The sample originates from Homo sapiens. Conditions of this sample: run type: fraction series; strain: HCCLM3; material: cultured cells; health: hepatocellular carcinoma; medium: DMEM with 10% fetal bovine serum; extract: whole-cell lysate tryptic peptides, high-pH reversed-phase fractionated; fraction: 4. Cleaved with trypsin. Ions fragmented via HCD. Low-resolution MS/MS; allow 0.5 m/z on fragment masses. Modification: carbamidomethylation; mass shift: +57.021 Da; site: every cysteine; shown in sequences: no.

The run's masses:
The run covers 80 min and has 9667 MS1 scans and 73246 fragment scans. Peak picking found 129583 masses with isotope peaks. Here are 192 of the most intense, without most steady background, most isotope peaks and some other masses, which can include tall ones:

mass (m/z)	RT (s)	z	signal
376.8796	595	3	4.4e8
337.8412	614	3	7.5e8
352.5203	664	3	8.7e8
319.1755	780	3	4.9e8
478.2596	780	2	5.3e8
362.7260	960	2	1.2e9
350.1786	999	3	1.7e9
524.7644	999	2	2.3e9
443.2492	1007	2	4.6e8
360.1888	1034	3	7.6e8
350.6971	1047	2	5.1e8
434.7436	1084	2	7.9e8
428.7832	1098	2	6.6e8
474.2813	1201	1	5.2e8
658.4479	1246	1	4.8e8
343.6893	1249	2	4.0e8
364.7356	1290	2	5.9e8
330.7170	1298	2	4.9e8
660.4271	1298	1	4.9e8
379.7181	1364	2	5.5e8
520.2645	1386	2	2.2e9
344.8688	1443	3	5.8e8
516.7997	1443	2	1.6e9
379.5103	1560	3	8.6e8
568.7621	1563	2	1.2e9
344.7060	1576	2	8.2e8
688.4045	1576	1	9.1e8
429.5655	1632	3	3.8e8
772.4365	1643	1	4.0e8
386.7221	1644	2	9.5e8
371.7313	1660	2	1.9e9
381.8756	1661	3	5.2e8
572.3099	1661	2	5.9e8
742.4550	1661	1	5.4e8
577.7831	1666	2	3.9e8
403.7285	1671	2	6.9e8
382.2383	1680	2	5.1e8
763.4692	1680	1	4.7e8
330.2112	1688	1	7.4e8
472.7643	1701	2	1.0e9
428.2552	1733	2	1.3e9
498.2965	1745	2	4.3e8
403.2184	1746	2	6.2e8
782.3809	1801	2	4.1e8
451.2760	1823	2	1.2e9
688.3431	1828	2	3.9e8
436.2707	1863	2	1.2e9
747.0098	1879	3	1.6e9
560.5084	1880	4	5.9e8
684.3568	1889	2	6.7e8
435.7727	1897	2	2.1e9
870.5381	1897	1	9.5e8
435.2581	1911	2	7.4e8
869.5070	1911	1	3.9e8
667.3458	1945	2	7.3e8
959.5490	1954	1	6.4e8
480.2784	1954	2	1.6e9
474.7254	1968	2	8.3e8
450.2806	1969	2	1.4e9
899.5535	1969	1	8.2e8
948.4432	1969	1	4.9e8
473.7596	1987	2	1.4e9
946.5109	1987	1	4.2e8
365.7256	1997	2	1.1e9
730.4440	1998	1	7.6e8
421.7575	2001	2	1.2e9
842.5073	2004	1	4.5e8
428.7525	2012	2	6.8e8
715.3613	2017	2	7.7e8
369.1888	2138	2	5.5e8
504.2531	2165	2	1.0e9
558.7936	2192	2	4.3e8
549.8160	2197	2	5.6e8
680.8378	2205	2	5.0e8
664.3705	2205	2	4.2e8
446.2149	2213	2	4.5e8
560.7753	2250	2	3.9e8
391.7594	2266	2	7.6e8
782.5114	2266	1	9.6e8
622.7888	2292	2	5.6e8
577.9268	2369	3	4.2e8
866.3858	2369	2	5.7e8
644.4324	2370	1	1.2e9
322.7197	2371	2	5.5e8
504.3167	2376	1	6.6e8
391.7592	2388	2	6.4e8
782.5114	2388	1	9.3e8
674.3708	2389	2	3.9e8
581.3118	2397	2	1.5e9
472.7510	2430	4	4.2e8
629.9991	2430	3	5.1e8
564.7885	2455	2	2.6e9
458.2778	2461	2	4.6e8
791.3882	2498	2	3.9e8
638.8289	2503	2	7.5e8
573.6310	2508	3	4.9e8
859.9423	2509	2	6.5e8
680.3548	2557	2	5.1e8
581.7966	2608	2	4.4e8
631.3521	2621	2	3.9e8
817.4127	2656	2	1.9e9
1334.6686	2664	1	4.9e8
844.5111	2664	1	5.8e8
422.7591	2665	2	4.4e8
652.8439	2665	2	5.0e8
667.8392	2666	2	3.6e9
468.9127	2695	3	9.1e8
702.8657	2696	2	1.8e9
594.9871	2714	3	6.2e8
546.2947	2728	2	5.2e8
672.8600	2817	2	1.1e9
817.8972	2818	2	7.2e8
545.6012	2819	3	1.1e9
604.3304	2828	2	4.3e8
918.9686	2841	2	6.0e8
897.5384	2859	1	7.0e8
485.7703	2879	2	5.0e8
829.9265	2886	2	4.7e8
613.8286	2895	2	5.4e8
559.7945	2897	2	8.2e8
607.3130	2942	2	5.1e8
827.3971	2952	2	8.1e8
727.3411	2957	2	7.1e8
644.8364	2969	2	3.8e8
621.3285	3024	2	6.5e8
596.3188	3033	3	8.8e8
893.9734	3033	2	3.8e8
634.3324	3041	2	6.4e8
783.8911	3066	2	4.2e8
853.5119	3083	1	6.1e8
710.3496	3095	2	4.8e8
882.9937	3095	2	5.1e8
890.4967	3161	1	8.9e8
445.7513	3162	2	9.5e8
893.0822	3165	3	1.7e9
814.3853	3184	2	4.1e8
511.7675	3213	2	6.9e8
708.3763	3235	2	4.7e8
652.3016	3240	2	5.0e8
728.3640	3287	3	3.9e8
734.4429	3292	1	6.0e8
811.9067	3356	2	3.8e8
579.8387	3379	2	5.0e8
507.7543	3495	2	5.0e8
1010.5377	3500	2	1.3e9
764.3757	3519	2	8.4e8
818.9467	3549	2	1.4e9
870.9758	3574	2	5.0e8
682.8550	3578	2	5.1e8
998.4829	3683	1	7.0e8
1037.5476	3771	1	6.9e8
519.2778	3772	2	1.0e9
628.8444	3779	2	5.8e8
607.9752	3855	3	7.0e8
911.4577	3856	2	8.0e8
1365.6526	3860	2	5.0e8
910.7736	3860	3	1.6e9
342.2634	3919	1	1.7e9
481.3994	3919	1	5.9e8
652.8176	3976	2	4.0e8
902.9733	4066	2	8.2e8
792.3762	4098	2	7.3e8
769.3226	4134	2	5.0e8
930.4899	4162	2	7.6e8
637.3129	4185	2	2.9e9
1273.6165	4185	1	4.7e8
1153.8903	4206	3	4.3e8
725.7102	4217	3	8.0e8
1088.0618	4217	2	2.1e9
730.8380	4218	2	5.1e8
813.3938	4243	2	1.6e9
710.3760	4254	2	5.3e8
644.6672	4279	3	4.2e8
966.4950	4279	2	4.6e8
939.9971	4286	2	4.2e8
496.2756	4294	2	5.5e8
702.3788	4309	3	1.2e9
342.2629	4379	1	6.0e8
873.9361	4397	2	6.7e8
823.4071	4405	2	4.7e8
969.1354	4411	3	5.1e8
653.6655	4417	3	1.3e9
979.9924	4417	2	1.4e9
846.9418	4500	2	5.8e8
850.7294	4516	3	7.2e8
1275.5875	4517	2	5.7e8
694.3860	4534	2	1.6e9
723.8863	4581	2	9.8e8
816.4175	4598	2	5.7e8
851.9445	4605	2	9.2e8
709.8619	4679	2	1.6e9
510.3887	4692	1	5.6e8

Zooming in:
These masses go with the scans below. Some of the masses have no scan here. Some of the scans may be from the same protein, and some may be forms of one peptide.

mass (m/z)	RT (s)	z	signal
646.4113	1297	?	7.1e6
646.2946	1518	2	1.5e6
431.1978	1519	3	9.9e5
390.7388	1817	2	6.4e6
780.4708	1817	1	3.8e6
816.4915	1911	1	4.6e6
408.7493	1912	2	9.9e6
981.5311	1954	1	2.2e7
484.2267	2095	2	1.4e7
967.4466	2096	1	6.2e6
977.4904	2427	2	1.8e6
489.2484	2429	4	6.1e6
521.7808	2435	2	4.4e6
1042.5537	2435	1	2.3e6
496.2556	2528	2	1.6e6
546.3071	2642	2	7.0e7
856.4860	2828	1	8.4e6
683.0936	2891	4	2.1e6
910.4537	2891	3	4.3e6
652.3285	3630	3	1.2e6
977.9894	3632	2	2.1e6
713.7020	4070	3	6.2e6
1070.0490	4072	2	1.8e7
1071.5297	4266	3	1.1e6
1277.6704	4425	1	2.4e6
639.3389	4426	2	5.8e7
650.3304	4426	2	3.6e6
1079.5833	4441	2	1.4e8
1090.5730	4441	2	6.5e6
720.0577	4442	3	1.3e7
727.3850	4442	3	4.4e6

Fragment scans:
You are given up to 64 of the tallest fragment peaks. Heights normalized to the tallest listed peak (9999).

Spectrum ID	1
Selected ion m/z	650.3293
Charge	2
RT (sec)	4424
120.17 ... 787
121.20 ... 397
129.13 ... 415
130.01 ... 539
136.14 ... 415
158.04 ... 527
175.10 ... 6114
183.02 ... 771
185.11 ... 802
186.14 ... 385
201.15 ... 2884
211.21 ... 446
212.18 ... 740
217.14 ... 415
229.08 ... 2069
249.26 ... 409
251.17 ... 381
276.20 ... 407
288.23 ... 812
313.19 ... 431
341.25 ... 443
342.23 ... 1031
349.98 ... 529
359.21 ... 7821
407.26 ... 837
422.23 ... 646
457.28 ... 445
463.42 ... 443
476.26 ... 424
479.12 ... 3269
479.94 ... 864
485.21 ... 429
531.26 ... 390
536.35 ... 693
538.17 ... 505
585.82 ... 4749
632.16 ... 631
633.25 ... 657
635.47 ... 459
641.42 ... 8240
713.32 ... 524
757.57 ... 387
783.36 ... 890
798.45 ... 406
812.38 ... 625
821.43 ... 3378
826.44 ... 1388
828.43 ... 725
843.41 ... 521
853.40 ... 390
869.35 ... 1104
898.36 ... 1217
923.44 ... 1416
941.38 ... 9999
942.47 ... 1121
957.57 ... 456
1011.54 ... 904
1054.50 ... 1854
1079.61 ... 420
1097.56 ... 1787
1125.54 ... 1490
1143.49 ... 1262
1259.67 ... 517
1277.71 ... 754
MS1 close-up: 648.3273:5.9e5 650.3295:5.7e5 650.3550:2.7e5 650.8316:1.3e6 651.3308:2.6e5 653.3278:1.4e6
Peak annotations: [(120.17, "imm F"), (158.04, "y1-NH3"), (175.10, "y1"), (201.15, "a2"), (211.21, "b2-H2O"), (229.08, "b2"), (341.25, "y3-H2O"), (342.23, "b3"), (359.21, "y3"), (457.28, "y4-NH3"), (479.12, "b4"), (479.94, "b4 M+1"), (536.35, "y9 2+"), (585.82, "y10 2+"), (641.42, "precursor-H2O 2+"), (713.32, "b6"), (798.45, "a7"), (821.43, "y7"), (826.44, "b7"), (923.44, "b8-H2O"), (941.38, "b8"), (942.47, "b8 M+1"), (1054.50, "b9"), (1097.56, "a10"), (1125.54, "b10")]
Putative peptide: EVLDSFLDLAR with a sodium ion in place of a proton (+21.982 Da); the site is not settled (0.90)
Source protein: Neutral amino acid transporter B(0) (SLC1A5, Q15758)

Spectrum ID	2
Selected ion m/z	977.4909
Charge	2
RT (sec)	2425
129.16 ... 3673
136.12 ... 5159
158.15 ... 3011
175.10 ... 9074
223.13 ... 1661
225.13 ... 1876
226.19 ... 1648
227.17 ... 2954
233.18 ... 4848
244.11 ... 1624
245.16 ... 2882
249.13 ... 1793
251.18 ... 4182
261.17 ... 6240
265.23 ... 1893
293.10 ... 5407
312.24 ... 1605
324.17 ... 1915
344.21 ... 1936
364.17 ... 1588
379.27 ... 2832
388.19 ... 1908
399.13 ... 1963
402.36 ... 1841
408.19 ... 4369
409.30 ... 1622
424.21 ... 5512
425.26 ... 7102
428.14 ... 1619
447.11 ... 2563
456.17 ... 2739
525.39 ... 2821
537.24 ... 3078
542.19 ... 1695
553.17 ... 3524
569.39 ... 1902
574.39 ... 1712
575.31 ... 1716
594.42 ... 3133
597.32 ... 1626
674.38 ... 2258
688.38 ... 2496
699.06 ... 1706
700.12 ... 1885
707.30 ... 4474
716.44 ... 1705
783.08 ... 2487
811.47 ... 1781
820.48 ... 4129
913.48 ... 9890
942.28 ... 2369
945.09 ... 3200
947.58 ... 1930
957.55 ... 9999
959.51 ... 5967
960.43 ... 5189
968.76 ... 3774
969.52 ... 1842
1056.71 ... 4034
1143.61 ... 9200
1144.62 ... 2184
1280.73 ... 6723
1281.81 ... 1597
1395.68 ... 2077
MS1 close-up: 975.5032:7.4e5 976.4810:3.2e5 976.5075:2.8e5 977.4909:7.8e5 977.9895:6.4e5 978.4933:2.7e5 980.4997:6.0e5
Peak annotations: [(158.15, "y1-NH3"), (175.10, "y1"), (447.11, "y4"), (542.19, "b5-NH3"), (594.42, "y5"), (674.38, "b6"), (707.30, "y6"), (811.47, "b7"), (820.48, "y7"), (913.48, "y16 2+"), (957.55, "y8"), (968.76, "precursor-H2O 2+"), (1056.71, "y9"), (1143.61, "y10"), (1144.62, "y10 M+1"), (1280.73, "y11"), (1281.81, "y11 M+1"), (1395.68, "y12")]
Putative peptide: KSDVEDHSVHLLFSANR (0.95)
Source protein: Thymidylate kinase (DTYMK, P23919)

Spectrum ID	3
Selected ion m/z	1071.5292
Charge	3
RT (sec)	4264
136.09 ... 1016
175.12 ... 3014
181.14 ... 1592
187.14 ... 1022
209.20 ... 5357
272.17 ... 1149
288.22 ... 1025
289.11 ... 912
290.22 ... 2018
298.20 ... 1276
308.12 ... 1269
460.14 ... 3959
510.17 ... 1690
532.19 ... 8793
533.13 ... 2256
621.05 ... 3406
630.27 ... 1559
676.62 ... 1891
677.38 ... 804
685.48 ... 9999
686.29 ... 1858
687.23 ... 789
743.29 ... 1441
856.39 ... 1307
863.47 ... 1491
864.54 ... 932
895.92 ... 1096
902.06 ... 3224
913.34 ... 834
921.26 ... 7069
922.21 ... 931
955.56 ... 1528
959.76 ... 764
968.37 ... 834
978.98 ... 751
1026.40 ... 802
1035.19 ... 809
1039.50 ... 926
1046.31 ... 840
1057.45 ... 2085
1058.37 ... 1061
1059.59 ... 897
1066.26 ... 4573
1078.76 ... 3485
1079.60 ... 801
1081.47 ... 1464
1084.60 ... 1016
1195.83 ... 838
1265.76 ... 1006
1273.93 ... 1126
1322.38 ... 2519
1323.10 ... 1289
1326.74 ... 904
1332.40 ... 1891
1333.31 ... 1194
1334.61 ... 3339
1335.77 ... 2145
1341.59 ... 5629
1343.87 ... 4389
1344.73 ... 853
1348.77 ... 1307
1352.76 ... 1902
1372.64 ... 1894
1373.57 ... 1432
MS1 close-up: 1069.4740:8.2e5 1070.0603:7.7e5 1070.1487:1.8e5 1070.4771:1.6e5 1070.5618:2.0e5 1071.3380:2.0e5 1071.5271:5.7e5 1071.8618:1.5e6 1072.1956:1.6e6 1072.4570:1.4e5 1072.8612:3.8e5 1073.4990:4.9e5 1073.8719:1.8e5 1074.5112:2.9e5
Peak annotations: [(175.12, "y1"), (181.14, "a2"), (209.20, "b2"), (272.17, "y2-NH3"), (290.22, "b3-H2O"), (308.12, "b3"), (532.19, "b5"), (533.13, "b5 M+1"), (621.05, "y10 2+"), (630.27, "y5"), (685.48, "y11 2+"), (743.29, "b14 2+ or y6"), (921.26, "y15 2+"), (955.56, "y8"), (978.98, "y16 2+"), (1035.19, "y17 2+"), (1039.50, "b10-H2O"), (1057.45, "b10"), (1058.37, "b10 M+1"), (1078.76, "y18 2+"), (1084.60, "y9"), (1341.59, "y23 2+"), (1352.76, "y11-NH3"), (1372.64, "b13"), (1373.57, "b13 M+1")]
Putative peptide: HAVSDPSILDSLDLNEDEREVLINNINR + a sodium ion in place of a proton (+21.982 Da) (site open) (0.90)
Source protein: Eukaryotic translation initiation factor 2 subunit 1 (EIF2S1, P05198)

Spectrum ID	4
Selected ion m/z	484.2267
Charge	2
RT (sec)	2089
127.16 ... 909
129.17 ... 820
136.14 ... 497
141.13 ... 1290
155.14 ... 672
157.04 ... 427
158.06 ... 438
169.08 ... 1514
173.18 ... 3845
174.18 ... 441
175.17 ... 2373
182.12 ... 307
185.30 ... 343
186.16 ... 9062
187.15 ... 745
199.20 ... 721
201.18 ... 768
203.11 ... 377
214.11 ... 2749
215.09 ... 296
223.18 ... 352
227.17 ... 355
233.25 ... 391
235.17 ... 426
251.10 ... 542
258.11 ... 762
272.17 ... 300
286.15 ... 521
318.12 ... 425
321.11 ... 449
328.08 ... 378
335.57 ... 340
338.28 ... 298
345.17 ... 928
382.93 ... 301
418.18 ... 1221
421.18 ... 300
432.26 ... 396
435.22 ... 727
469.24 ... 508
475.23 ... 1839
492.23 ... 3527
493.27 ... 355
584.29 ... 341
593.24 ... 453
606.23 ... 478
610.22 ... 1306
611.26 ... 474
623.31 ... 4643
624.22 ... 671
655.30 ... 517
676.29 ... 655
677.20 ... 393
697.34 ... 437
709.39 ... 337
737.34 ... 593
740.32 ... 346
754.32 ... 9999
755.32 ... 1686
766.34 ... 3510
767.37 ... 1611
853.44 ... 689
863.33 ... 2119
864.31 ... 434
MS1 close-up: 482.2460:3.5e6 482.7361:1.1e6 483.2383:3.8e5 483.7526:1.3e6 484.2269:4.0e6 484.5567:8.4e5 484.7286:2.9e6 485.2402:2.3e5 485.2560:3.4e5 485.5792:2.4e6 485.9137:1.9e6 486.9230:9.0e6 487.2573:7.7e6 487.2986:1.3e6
Peak annotations: [(136.14, "imm Y"), (158.06, "y1-NH3"), (175.17, "y1"), (186.16, "a2"), (214.11, "b2"), (321.11, "y2-NH3"), (328.08, "b3-NH3"), (338.28, "y2"), (345.17, "b3"), (418.18, "y3-NH3"), (435.22, "y3"), (492.23, "y4"), (493.27, "y4 M+1"), (606.23, "y5-NH3"), (623.31, "y5"), (624.22, "y5 M+1"), (737.34, "y6-NH3"), (754.32, "y6"), (755.32, "y6 M+1"), (853.44, "y7")]
Putative peptide: NVMMGPYR (0.99)
Source protein: Vinculin (VCL, P18206)

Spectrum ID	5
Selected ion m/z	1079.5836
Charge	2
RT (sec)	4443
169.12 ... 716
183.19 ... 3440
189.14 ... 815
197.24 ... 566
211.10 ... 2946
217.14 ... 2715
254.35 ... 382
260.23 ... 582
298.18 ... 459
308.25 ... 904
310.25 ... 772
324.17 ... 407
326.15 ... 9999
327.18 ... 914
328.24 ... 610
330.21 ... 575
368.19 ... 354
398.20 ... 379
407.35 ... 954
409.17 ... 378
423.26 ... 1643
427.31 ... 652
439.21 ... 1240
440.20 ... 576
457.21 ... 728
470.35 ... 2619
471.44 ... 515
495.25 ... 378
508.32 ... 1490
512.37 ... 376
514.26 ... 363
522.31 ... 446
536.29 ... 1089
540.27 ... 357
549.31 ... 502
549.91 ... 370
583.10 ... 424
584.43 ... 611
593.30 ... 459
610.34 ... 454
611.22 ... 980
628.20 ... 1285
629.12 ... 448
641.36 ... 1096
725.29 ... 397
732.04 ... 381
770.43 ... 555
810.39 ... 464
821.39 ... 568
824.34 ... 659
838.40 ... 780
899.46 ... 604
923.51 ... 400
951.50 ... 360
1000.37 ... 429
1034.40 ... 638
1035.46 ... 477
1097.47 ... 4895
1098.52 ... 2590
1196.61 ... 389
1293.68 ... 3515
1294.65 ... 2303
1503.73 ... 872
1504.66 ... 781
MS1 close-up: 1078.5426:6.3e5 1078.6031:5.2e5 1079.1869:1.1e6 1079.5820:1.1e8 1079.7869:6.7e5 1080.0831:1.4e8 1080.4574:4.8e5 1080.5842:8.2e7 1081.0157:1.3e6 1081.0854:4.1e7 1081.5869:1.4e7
Peak annotations: [(189.14, "a2"), (217.14, "b2"), (260.23, "y2"), (330.21, "b3"), (409.17, "b4-H2O"), (427.31, "b4"), (470.35, "y4"), (471.44, "y4 M+1"), (512.37, "a5"), (522.31, "b5-H2O"), (540.27, "b5"), (549.31, "y10 2+"), (584.43, "y5"), (641.36, "y6"), (770.43, "y7"), (899.46, "y8"), (1000.37, "y9"), (1097.47, "y10"), (1098.52, "y10 M+1"), (1196.61, "y11"), (1293.68, "y12"), (1294.65, "y12 M+1"), (1503.73, "y14"), (1504.66, "y14 M+1")]
Putative peptide: SELPLDPLPVPTEEGNPLLK (0.99)
Source protein: Neutral amino acid transporter B(0) (SLC1A5, Q15758)

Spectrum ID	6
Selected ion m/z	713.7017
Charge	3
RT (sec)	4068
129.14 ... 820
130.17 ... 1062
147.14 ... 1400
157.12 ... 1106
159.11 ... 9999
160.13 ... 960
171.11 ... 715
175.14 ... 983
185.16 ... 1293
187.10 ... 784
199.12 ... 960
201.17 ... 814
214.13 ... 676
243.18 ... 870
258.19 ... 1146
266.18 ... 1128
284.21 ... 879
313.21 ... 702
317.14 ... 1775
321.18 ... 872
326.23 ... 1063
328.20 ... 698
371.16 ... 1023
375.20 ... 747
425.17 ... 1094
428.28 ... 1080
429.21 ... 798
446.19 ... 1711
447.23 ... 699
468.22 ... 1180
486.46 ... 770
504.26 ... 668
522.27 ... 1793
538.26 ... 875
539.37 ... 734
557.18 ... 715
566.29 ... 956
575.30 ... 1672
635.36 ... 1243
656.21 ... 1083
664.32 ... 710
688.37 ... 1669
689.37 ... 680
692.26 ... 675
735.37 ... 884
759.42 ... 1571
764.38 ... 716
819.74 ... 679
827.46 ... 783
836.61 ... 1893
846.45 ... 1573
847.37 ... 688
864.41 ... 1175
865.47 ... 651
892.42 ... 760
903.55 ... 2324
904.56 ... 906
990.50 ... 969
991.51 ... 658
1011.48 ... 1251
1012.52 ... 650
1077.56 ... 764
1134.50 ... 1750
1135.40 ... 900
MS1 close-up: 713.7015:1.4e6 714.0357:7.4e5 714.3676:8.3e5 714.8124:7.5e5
Peak annotations: [(129.14, "y1-H2O"), (147.14, "y1"), (157.12, "a2"), (159.11, "imm W"), (185.16, "b2"), (243.18, "y2-NH3"), (317.14, "y3"), (371.16, "b3"), (428.28, "y4-H2O"), (446.19, "y4"), (447.23, "y4 M+1"), (468.22, "b4"), (566.29, "b11-H2O 2+"), (575.30, "y5"), (688.37, "y6"), (689.37, "y6 M+1"), (735.37, "a7"), (759.42, "y7"), (827.46, "y17-H2O 2+"), (836.61, "y17 2+"), (846.45, "y8"), (864.41, "a8"), (892.42, "b8"), (903.55, "y9"), (904.56, "y9 M+1"), (990.50, "y10"), (991.51, "y10 M+1"), (1077.56, "y11"), (1134.50, "y12"), (1135.40, "y12 M+1")]
Putative peptide: IAWPPPTELGSSGSALEEGIK (0.99)
Source protein: LIM domain and actin-binding protein 1 (LIMA1, Q9UHB6)

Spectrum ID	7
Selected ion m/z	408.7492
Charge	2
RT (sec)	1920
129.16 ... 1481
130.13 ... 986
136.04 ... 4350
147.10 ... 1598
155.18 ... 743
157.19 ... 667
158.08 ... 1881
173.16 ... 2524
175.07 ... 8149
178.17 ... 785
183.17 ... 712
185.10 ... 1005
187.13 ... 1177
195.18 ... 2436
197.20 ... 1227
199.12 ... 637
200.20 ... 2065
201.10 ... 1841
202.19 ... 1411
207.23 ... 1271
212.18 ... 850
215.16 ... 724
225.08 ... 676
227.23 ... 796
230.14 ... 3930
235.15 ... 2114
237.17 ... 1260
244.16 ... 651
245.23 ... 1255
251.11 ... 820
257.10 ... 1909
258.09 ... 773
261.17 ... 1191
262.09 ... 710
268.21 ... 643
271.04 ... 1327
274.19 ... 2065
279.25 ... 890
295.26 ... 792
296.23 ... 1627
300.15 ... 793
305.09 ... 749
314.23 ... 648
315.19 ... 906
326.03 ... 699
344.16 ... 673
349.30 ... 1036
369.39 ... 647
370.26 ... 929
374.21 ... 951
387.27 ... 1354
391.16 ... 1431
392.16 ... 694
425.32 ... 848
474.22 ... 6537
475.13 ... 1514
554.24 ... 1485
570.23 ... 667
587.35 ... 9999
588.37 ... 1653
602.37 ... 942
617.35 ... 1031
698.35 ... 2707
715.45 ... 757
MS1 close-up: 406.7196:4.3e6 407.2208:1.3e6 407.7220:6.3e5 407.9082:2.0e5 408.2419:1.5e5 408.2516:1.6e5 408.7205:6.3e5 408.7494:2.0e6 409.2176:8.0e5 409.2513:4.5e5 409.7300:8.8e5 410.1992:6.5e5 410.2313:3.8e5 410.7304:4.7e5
Peak annotations: [(157.19, "y1-H2O"), (158.08, "y1-NH3"), (175.07, "y1"), (212.18, "b2-H2O"), (230.14, "b2"), (257.10, "y2-NH3"), (274.19, "y2"), (315.19, "a3"), (370.26, "y3-NH3"), (387.27, "y3"), (474.22, "y4"), (475.13, "y4 M+1"), (587.35, "y5"), (588.37, "y5 M+1"), (715.45, "y6")]
Putative peptide: TQISLVR (0.99)
Source protein: DNA-directed RNA polymerase II subunit RPB2 (POLR2B, P30876)

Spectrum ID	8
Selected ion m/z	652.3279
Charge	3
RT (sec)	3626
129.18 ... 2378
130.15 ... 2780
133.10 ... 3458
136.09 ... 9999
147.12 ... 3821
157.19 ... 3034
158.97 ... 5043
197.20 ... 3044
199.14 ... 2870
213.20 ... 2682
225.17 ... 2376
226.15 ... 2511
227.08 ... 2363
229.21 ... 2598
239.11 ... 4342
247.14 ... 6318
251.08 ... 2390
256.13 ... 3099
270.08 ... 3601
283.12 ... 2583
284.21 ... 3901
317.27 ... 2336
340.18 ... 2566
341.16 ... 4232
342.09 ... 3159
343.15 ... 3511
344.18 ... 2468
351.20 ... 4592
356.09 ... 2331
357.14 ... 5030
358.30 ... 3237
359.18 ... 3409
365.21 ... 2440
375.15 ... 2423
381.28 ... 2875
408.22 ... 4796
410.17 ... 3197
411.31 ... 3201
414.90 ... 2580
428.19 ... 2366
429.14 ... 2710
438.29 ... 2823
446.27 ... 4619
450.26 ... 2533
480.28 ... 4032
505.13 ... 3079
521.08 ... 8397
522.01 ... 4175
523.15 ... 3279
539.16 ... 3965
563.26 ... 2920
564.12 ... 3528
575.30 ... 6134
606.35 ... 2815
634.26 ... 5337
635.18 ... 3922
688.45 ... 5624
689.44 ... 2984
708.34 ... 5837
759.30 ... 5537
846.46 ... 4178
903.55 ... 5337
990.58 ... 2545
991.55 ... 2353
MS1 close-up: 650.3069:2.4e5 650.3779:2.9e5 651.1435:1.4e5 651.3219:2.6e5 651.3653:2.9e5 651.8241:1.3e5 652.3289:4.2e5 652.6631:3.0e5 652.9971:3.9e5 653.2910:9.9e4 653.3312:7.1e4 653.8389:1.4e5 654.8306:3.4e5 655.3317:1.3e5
Against scan 6, the neutral mass is about 184.12 Da lighter. The peaks in common include that scan's y3, y4, y5, y6, y7, y8, y9 and y10. Moved by the same mass: that scan's b4 to 284.21 (b2 here), b8 to 708.34 (b6 here).
Peak annotations: [(129.18, "y1-H2O"), (147.12, "y1"), (256.13, "a2"), (284.21, "b2"), (317.27, "y3"), (381.28, "b3"), (428.19, "y4-H2O"), (429.14, "y4-NH3"), (446.27, "y4"), (450.26, "a4"), (539.16, "y11 2+"), (575.30, "y5"), (634.26, "b13 2+"), (688.45, "y6"), (689.44, "y6 M+1"), (708.34, "b6"), (759.30, "y7"), (846.46, "y8"), (903.55, "y9"), (990.58, "y10")]
Putative peptide: WPPPTELGSSGSALEEGIK (0.99)
Source protein: LIM domain and actin-binding protein 1 (LIMA1, Q9UHB6)

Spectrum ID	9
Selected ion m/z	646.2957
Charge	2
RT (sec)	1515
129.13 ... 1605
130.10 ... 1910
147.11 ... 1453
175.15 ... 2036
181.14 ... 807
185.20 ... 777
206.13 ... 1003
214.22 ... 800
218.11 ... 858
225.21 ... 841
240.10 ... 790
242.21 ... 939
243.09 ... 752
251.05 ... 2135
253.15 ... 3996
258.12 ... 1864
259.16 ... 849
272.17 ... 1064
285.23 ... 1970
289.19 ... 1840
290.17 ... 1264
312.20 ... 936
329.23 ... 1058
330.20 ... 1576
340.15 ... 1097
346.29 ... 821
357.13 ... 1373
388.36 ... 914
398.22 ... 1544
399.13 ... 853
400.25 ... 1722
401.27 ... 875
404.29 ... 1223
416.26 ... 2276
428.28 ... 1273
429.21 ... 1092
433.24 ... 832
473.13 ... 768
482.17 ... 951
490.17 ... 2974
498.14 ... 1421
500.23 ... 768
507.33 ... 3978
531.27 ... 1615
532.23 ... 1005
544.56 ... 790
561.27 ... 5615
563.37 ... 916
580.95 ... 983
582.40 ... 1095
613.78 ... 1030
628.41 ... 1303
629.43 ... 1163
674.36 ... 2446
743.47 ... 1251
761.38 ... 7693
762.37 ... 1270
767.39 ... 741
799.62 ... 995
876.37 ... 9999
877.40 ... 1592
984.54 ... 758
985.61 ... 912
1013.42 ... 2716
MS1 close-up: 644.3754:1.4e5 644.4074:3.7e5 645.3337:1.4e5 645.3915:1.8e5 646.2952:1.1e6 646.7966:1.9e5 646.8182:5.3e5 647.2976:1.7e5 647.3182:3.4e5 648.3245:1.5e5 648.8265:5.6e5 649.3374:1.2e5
Peak annotations: [(175.15, "y1"), (214.22, "y2-H2O"), (251.05, "a2"), (272.17, "y3-NH3 or y7-H2O 2+"), (289.19, "y3"), (398.22, "b3-H2O"), (416.26, "b3"), (433.24, "y5"), (473.13, "y6-NH3"), (490.17, "y6"), (507.33, "y11 2+"), (531.27, "b4"), (561.27, "y7"), (580.95, "y12 2+"), (674.36, "y8"), (761.38, "y9"), (762.37, "y9 M+1"), (876.37, "y10"), (877.40, "y10 M+1"), (1013.42, "y11")]
Putative peptide: MFHDSLAGGSGGR (0.99)
Source protein: Integrator complex subunit 5 (INTS5, Q6P9B9)

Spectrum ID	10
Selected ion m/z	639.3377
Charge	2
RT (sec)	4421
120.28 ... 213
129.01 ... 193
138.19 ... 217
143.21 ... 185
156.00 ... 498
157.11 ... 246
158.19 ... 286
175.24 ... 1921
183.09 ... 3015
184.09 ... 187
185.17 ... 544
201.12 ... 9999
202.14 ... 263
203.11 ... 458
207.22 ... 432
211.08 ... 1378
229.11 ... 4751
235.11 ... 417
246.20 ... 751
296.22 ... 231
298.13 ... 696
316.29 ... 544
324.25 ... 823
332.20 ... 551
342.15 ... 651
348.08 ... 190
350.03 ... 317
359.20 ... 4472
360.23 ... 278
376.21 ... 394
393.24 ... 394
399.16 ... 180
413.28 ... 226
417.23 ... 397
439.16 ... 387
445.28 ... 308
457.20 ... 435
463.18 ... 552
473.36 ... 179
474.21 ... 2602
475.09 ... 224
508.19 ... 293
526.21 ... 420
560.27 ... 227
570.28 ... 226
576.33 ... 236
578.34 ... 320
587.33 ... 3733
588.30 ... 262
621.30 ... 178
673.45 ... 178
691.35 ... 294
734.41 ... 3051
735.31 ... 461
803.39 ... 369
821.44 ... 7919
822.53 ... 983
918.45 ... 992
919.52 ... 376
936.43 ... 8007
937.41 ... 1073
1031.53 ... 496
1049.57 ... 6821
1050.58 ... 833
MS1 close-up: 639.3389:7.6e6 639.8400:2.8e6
Compared with scan 1, the neutral mass is about 21.98 Da lighter. The peaks in common include scan 1's b2, y1, y3 and y7. Shifted by that mass: scan 1's b6 to 691.35.
Peak annotations: [(175.24, "y1"), (201.12, "a2"), (211.08, "b2-H2O"), (229.11, "b2"), (246.20, "y2"), (324.25, "b3-H2O"), (359.20, "y3"), (360.23, "y3 M+1"), (439.16, "b4-H2O"), (474.21, "y4"), (475.09, "y4 M+1"), (526.21, "b5-H2O"), (570.28, "y5-NH3"), (587.33, "y5"), (588.30, "y5 M+1"), (691.35, "b6"), (734.41, "y6"), (735.31, "y6 M+1"), (803.39, "y7-H2O"), (821.44, "y7"), (822.53, "y7 M+1"), (918.45, "y8-H2O"), (936.43, "y8"), (937.41, "y8 M+1"), (1031.53, "y9-H2O"), (1049.57, "y9"), (1050.58, "y9 M+1")]
Putative peptide: EVLDSFLDLAR (0.99)
Source protein: Neutral amino acid transporter B(0) (SLC1A5, Q15758)

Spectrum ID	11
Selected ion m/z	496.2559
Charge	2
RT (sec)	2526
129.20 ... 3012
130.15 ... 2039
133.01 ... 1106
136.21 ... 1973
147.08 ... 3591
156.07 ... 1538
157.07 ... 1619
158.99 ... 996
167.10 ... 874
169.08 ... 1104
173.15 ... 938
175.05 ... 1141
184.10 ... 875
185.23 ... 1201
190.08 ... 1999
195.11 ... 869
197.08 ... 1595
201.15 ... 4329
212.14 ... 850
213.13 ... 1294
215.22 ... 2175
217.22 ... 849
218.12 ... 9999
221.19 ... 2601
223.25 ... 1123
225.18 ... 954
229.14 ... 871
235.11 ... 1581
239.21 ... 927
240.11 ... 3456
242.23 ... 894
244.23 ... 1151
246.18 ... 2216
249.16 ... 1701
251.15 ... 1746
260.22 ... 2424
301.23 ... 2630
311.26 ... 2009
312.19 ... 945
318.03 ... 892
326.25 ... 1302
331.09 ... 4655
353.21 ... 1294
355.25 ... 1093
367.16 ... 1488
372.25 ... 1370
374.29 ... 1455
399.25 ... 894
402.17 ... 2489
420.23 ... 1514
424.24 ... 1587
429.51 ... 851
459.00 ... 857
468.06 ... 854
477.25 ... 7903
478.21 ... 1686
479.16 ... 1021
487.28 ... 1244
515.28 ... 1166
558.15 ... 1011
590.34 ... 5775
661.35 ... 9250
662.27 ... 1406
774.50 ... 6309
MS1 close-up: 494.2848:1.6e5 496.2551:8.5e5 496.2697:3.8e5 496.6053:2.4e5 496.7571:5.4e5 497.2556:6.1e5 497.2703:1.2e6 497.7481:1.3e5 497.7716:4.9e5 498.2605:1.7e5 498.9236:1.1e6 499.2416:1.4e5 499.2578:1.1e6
Peak annotations: [(129.20, "y1-H2O"), (147.08, "y1"), (190.08, "a2"), (218.12, "b2"), (239.21, "y4 2+"), (242.23, "y2-H2O"), (260.22, "y2"), (331.09, "b3"), (402.17, "b4 or y3-H2O"), (420.23, "y3"), (477.25, "y4"), (478.21, "y4 M+1"), (515.28, "b5"), (590.34, "y5"), (661.35, "y6"), (662.27, "y6 M+1"), (774.50, "y7")]
Putative peptide: GCLALGCIK (0.99)
Source protein: Rho family-interacting cell polarization regulator 1 (RIPOR1, Q6ZS17)

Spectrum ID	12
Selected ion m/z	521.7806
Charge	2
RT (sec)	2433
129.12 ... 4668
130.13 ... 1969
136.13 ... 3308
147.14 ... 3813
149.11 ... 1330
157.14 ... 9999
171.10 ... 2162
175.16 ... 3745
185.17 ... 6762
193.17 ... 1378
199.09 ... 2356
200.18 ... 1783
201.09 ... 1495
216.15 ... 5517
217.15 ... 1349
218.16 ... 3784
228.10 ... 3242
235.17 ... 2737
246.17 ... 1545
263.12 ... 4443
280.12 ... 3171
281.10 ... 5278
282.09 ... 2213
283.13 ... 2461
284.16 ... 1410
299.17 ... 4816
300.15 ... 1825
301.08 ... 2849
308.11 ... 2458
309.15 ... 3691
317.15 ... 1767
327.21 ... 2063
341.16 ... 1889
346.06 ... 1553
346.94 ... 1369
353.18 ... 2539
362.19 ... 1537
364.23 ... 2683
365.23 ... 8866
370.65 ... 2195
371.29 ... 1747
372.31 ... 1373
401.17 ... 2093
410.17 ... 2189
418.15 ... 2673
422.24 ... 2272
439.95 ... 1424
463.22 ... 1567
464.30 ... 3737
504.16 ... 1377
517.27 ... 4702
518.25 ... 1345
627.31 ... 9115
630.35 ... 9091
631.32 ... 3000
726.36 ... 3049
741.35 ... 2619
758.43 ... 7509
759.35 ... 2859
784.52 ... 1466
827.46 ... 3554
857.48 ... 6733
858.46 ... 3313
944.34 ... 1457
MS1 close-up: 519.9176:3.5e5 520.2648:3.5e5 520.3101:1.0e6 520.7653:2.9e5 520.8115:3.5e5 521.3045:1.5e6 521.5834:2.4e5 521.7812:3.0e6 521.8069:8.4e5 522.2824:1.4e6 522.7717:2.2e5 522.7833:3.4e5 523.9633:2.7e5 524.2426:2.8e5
Peak annotations: [(129.12, "y1-H2O"), (136.13, "imm Y"), (147.14, "y1"), (199.09, "b2-NH3"), (216.15, "b2"), (218.16, "y2"), (299.17, "b3-H2O"), (317.15, "b3"), (365.23, "y3"), (464.30, "y4"), (627.31, "y5"), (726.36, "y6"), (827.46, "y7")]
Putative peptide: TNTVYVFAK (0.99)
Source protein: DNA-directed RNA polymerase II subunit RPB2 (POLR2B, P30876)

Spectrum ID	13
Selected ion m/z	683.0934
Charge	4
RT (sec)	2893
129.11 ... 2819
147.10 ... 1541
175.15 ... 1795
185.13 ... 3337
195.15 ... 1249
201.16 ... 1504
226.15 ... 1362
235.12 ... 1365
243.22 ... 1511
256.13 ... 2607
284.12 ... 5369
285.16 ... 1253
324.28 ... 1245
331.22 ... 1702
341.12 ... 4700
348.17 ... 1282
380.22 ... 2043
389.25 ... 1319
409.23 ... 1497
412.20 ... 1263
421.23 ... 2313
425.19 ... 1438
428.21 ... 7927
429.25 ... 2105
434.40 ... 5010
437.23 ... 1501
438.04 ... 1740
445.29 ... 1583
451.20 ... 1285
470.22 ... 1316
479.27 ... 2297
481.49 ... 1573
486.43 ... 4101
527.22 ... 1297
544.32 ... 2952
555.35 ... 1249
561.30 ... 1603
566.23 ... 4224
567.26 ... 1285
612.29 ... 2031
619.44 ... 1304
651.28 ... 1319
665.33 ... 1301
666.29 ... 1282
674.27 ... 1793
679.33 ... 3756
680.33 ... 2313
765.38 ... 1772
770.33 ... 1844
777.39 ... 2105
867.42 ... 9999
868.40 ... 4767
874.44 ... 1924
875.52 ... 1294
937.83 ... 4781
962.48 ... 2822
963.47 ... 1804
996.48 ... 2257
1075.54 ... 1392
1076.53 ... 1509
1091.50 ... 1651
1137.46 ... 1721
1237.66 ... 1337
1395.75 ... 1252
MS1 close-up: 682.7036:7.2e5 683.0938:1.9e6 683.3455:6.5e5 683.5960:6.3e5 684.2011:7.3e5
Peak annotations: [(175.15, "y1"), (185.13, "b2"), (256.13, "a3"), (284.12, "b3"), (341.12, "b4"), (412.20, "b5"), (434.40, "y9 2+"), (437.23, "y4-NH3"), (451.20, "b6-H2O"), (555.35, "y11 2+"), (612.29, "y6"), (619.44, "y13 2+ or y21-H2O 3+"), (770.33, "y8"), (867.42, "y9"), (868.40, "y9 M+1"), (937.83, "y21 2+"), (996.48, "y10"), (1091.50, "y11-H2O"), (1237.66, "y13"), (1395.75, "y15")]
Putative peptide: [+42.0106]-AAVGAGGSTAAPGPGAVSAGALEPGTASAAHR (0.90)
Source protein: UDP-galactose translocator (SLC35A2, P78381)

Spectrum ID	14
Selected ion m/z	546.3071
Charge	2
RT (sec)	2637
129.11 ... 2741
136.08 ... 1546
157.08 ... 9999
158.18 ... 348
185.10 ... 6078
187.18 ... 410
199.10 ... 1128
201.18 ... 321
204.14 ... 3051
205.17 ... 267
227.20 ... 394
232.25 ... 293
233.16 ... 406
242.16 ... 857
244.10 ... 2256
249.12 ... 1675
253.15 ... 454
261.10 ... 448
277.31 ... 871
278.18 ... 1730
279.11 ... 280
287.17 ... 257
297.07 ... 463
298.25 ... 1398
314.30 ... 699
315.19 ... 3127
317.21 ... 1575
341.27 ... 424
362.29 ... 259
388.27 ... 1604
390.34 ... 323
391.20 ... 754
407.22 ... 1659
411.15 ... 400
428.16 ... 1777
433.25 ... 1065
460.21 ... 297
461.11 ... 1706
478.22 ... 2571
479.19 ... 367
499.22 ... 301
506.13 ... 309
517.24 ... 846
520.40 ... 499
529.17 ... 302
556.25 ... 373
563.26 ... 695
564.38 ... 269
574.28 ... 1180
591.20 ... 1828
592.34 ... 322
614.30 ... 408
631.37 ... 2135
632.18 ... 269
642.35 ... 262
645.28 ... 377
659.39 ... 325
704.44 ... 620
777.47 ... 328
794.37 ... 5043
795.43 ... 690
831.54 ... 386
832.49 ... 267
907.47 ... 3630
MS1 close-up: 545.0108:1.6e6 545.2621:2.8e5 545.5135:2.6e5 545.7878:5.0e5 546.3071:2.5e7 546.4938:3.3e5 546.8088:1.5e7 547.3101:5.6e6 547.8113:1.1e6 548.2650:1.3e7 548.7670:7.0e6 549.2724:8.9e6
Peak annotations: none made
Putative peptide: unassigned

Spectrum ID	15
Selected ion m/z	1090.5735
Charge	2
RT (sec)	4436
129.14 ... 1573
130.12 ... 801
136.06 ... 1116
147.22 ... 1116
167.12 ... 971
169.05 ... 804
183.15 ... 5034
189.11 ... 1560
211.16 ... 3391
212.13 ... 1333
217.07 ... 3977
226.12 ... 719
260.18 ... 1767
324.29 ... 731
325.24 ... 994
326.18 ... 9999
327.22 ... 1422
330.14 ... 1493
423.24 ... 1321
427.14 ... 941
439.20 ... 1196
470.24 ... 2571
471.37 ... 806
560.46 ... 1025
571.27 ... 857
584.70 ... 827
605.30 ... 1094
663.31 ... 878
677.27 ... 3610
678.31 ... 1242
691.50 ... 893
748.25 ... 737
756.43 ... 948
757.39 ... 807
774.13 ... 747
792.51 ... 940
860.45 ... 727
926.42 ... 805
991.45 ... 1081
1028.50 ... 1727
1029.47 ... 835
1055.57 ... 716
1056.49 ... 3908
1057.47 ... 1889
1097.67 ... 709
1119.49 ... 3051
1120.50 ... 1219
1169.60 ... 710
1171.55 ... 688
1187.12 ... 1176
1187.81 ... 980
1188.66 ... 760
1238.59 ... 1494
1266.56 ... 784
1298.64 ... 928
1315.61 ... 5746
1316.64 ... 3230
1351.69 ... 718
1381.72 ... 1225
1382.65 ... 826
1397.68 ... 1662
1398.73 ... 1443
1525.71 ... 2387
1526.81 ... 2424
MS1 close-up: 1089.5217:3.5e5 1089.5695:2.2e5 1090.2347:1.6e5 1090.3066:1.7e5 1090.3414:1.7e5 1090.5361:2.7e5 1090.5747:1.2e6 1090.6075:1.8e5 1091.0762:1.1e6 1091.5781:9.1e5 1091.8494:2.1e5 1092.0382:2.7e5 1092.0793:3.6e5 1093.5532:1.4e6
Relative to scan 5, this peptide measures about 21.98 Da heavier. Recurring here: scan 5's b2, b3, b4, y2 and y4. Moved by the same mass, divided by the ion's charge: that scan's y7 to 792.51, y10 to 1119.49, y10 2+ to 560.46, y12 to 1315.61, y14 to 1525.71.
Peak annotations: [(147.22, "y1"), (189.11, "a2"), (217.07, "b2"), (260.18, "y2"), (330.14, "b3"), (427.14, "b4"), (470.24, "y4"), (471.37, "y4 M+1"), (560.46, "y10 2+"), (792.51, "y7"), (926.42, "y17 2+"), (1119.49, "y10"), (1120.50, "y10 M+1"), (1298.64, "y12-NH3"), (1315.61, "y12"), (1316.64, "y12 M+1"), (1525.71, "y14"), (1526.81, "y14 M+1")]
Putative peptide: SELPLDPLPVPTEEGNPLLK, carrying a sodium ion in place of a proton (+21.982 Da) at an undetermined site (0.90)
Source protein: Neutral amino acid transporter B(0) (SLC1A5, Q15758)

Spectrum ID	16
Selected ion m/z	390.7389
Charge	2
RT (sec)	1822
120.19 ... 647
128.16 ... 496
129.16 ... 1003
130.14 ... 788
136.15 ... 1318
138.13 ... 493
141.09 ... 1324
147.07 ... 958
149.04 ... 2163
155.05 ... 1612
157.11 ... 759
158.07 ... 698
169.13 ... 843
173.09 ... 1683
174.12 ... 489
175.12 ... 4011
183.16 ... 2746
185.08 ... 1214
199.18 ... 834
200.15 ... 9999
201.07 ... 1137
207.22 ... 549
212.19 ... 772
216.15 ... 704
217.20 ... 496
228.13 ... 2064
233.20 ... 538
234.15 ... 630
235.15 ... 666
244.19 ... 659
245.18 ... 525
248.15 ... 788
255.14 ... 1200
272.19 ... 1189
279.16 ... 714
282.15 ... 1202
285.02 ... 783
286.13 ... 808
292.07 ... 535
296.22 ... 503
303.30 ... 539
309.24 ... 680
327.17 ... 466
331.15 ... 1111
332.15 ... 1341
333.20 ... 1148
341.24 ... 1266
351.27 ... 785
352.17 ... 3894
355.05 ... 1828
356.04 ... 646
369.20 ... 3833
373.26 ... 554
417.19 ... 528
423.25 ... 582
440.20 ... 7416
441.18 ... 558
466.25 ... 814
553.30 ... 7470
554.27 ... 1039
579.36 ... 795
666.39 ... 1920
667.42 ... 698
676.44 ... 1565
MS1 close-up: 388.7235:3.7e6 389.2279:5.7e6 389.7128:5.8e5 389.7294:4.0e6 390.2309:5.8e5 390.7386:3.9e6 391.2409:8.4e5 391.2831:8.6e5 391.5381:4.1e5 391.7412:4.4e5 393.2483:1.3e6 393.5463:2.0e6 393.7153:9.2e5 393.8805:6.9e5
Peak annotations: [(157.11, "y1-H2O"), (175.12, "y1"), (200.15, "a2"), (228.13, "b2"), (255.14, "y2-NH3"), (272.19, "y2"), (341.24, "b3"), (351.27, "y3-H2O"), (352.17, "y3-NH3"), (369.20, "y3"), (423.25, "y4-NH3"), (440.20, "y4"), (441.18, "y4 M+1"), (553.30, "y5"), (554.27, "y5 M+1"), (666.39, "y6"), (667.42, "y6 M+1")]
Putative peptide: NLIAPPR (0.99)
Source protein: Eukaryotic translation initiation factor 2 subunit 1 (EIF2S1, P05198)

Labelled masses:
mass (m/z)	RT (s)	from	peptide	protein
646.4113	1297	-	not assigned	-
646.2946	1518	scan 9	MFHDSLAGGSGGR	INTS5
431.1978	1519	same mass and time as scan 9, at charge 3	MFHDSLAGGSGGR	INTS5
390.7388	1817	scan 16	NLIAPPR	EIF2S1
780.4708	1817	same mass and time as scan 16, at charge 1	NLIAPPR	EIF2S1
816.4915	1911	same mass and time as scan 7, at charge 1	TQISLVR	POLR2B
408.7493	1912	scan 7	TQISLVR	POLR2B
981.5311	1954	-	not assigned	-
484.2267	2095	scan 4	NVMMGPYR	VCL
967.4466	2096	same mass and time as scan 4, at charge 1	NVMMGPYR	VCL
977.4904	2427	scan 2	KSDVEDHSVHLLFSANR	DTYMK
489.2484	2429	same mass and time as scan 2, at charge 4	KSDVEDHSVHLLFSANR	DTYMK
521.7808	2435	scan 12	TNTVYVFAK	POLR2B
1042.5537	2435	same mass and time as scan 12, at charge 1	TNTVYVFAK	POLR2B
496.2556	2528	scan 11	GCLALGCIK	RIPOR1
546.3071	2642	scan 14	not assigned	-
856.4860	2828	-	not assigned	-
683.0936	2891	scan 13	[+42.0106]-AAVGAGGSTAAPGPGAVSAGALEPGTASAAHR	SLC35A2
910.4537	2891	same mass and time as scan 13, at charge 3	[+42.0106]-AAVGAGGSTAAPGPGAVSAGALEPGTASAAHR	SLC35A2
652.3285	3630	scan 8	WPPPTELGSSGSALEEGIK	LIMA1
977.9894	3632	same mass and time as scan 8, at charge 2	WPPPTELGSSGSALEEGIK	LIMA1
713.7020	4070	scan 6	IAWPPPTELGSSGSALEEGIK	LIMA1
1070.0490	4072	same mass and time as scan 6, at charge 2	IAWPPPTELGSSGSALEEGIK	LIMA1
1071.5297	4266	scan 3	HAVSDPSILDSLDLNEDEREVLINNINR, carrying a sodium ion in place of a proton (+21.982 Da) at an undetermined site	EIF2S1
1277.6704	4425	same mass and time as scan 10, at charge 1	EVLDSFLDLAR	SLC1A5
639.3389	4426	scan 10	EVLDSFLDLAR	SLC1A5
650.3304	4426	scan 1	EVLDSFLDLAR plus a sodium ion in place of a proton (+21.982 Da), site not determined	SLC1A5
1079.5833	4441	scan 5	SELPLDPLPVPTEEGNPLLK	SLC1A5
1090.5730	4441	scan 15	SELPLDPLPVPTEEGNPLLK plus a sodium ion in place of a proton (+21.982 Da), site not determined	SLC1A5
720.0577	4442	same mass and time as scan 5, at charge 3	SELPLDPLPVPTEEGNPLLK	SLC1A5
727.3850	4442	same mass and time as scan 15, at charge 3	SELPLDPLPVPTEEGNPLLK, carrying a sodium ion in place of a proton (+21.982 Da) at an undetermined site	SLC1A5

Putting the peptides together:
- Scans 1, 5, 10 and 15: 2 peptides of Neutral amino acid transporter B(0) (SLC1A5, Q15758). These scans cover residues 179-189 and 503-522 of its 541 residues.
- Scans 3 and 16: 2 peptides of Eukaryotic translation initiation factor 2 subunit 1 (EIF2S1, P05198). These scans cover residues 155-182 and 228-234 of its 315 residues.
- Scans 6 and 8: 2 peptides of LIM domain and actin-binding protein 1 (LIMA1, Q9UHB6). These scans cover residues 530-550 of its 759 residues.
- Scans 7 and 12: 2 peptides of DNA-directed RNA polymerase II subunit RPB2 (POLR2B, P30876). These scans cover residues 202-210 and 1144-1150 of its 1174 residues.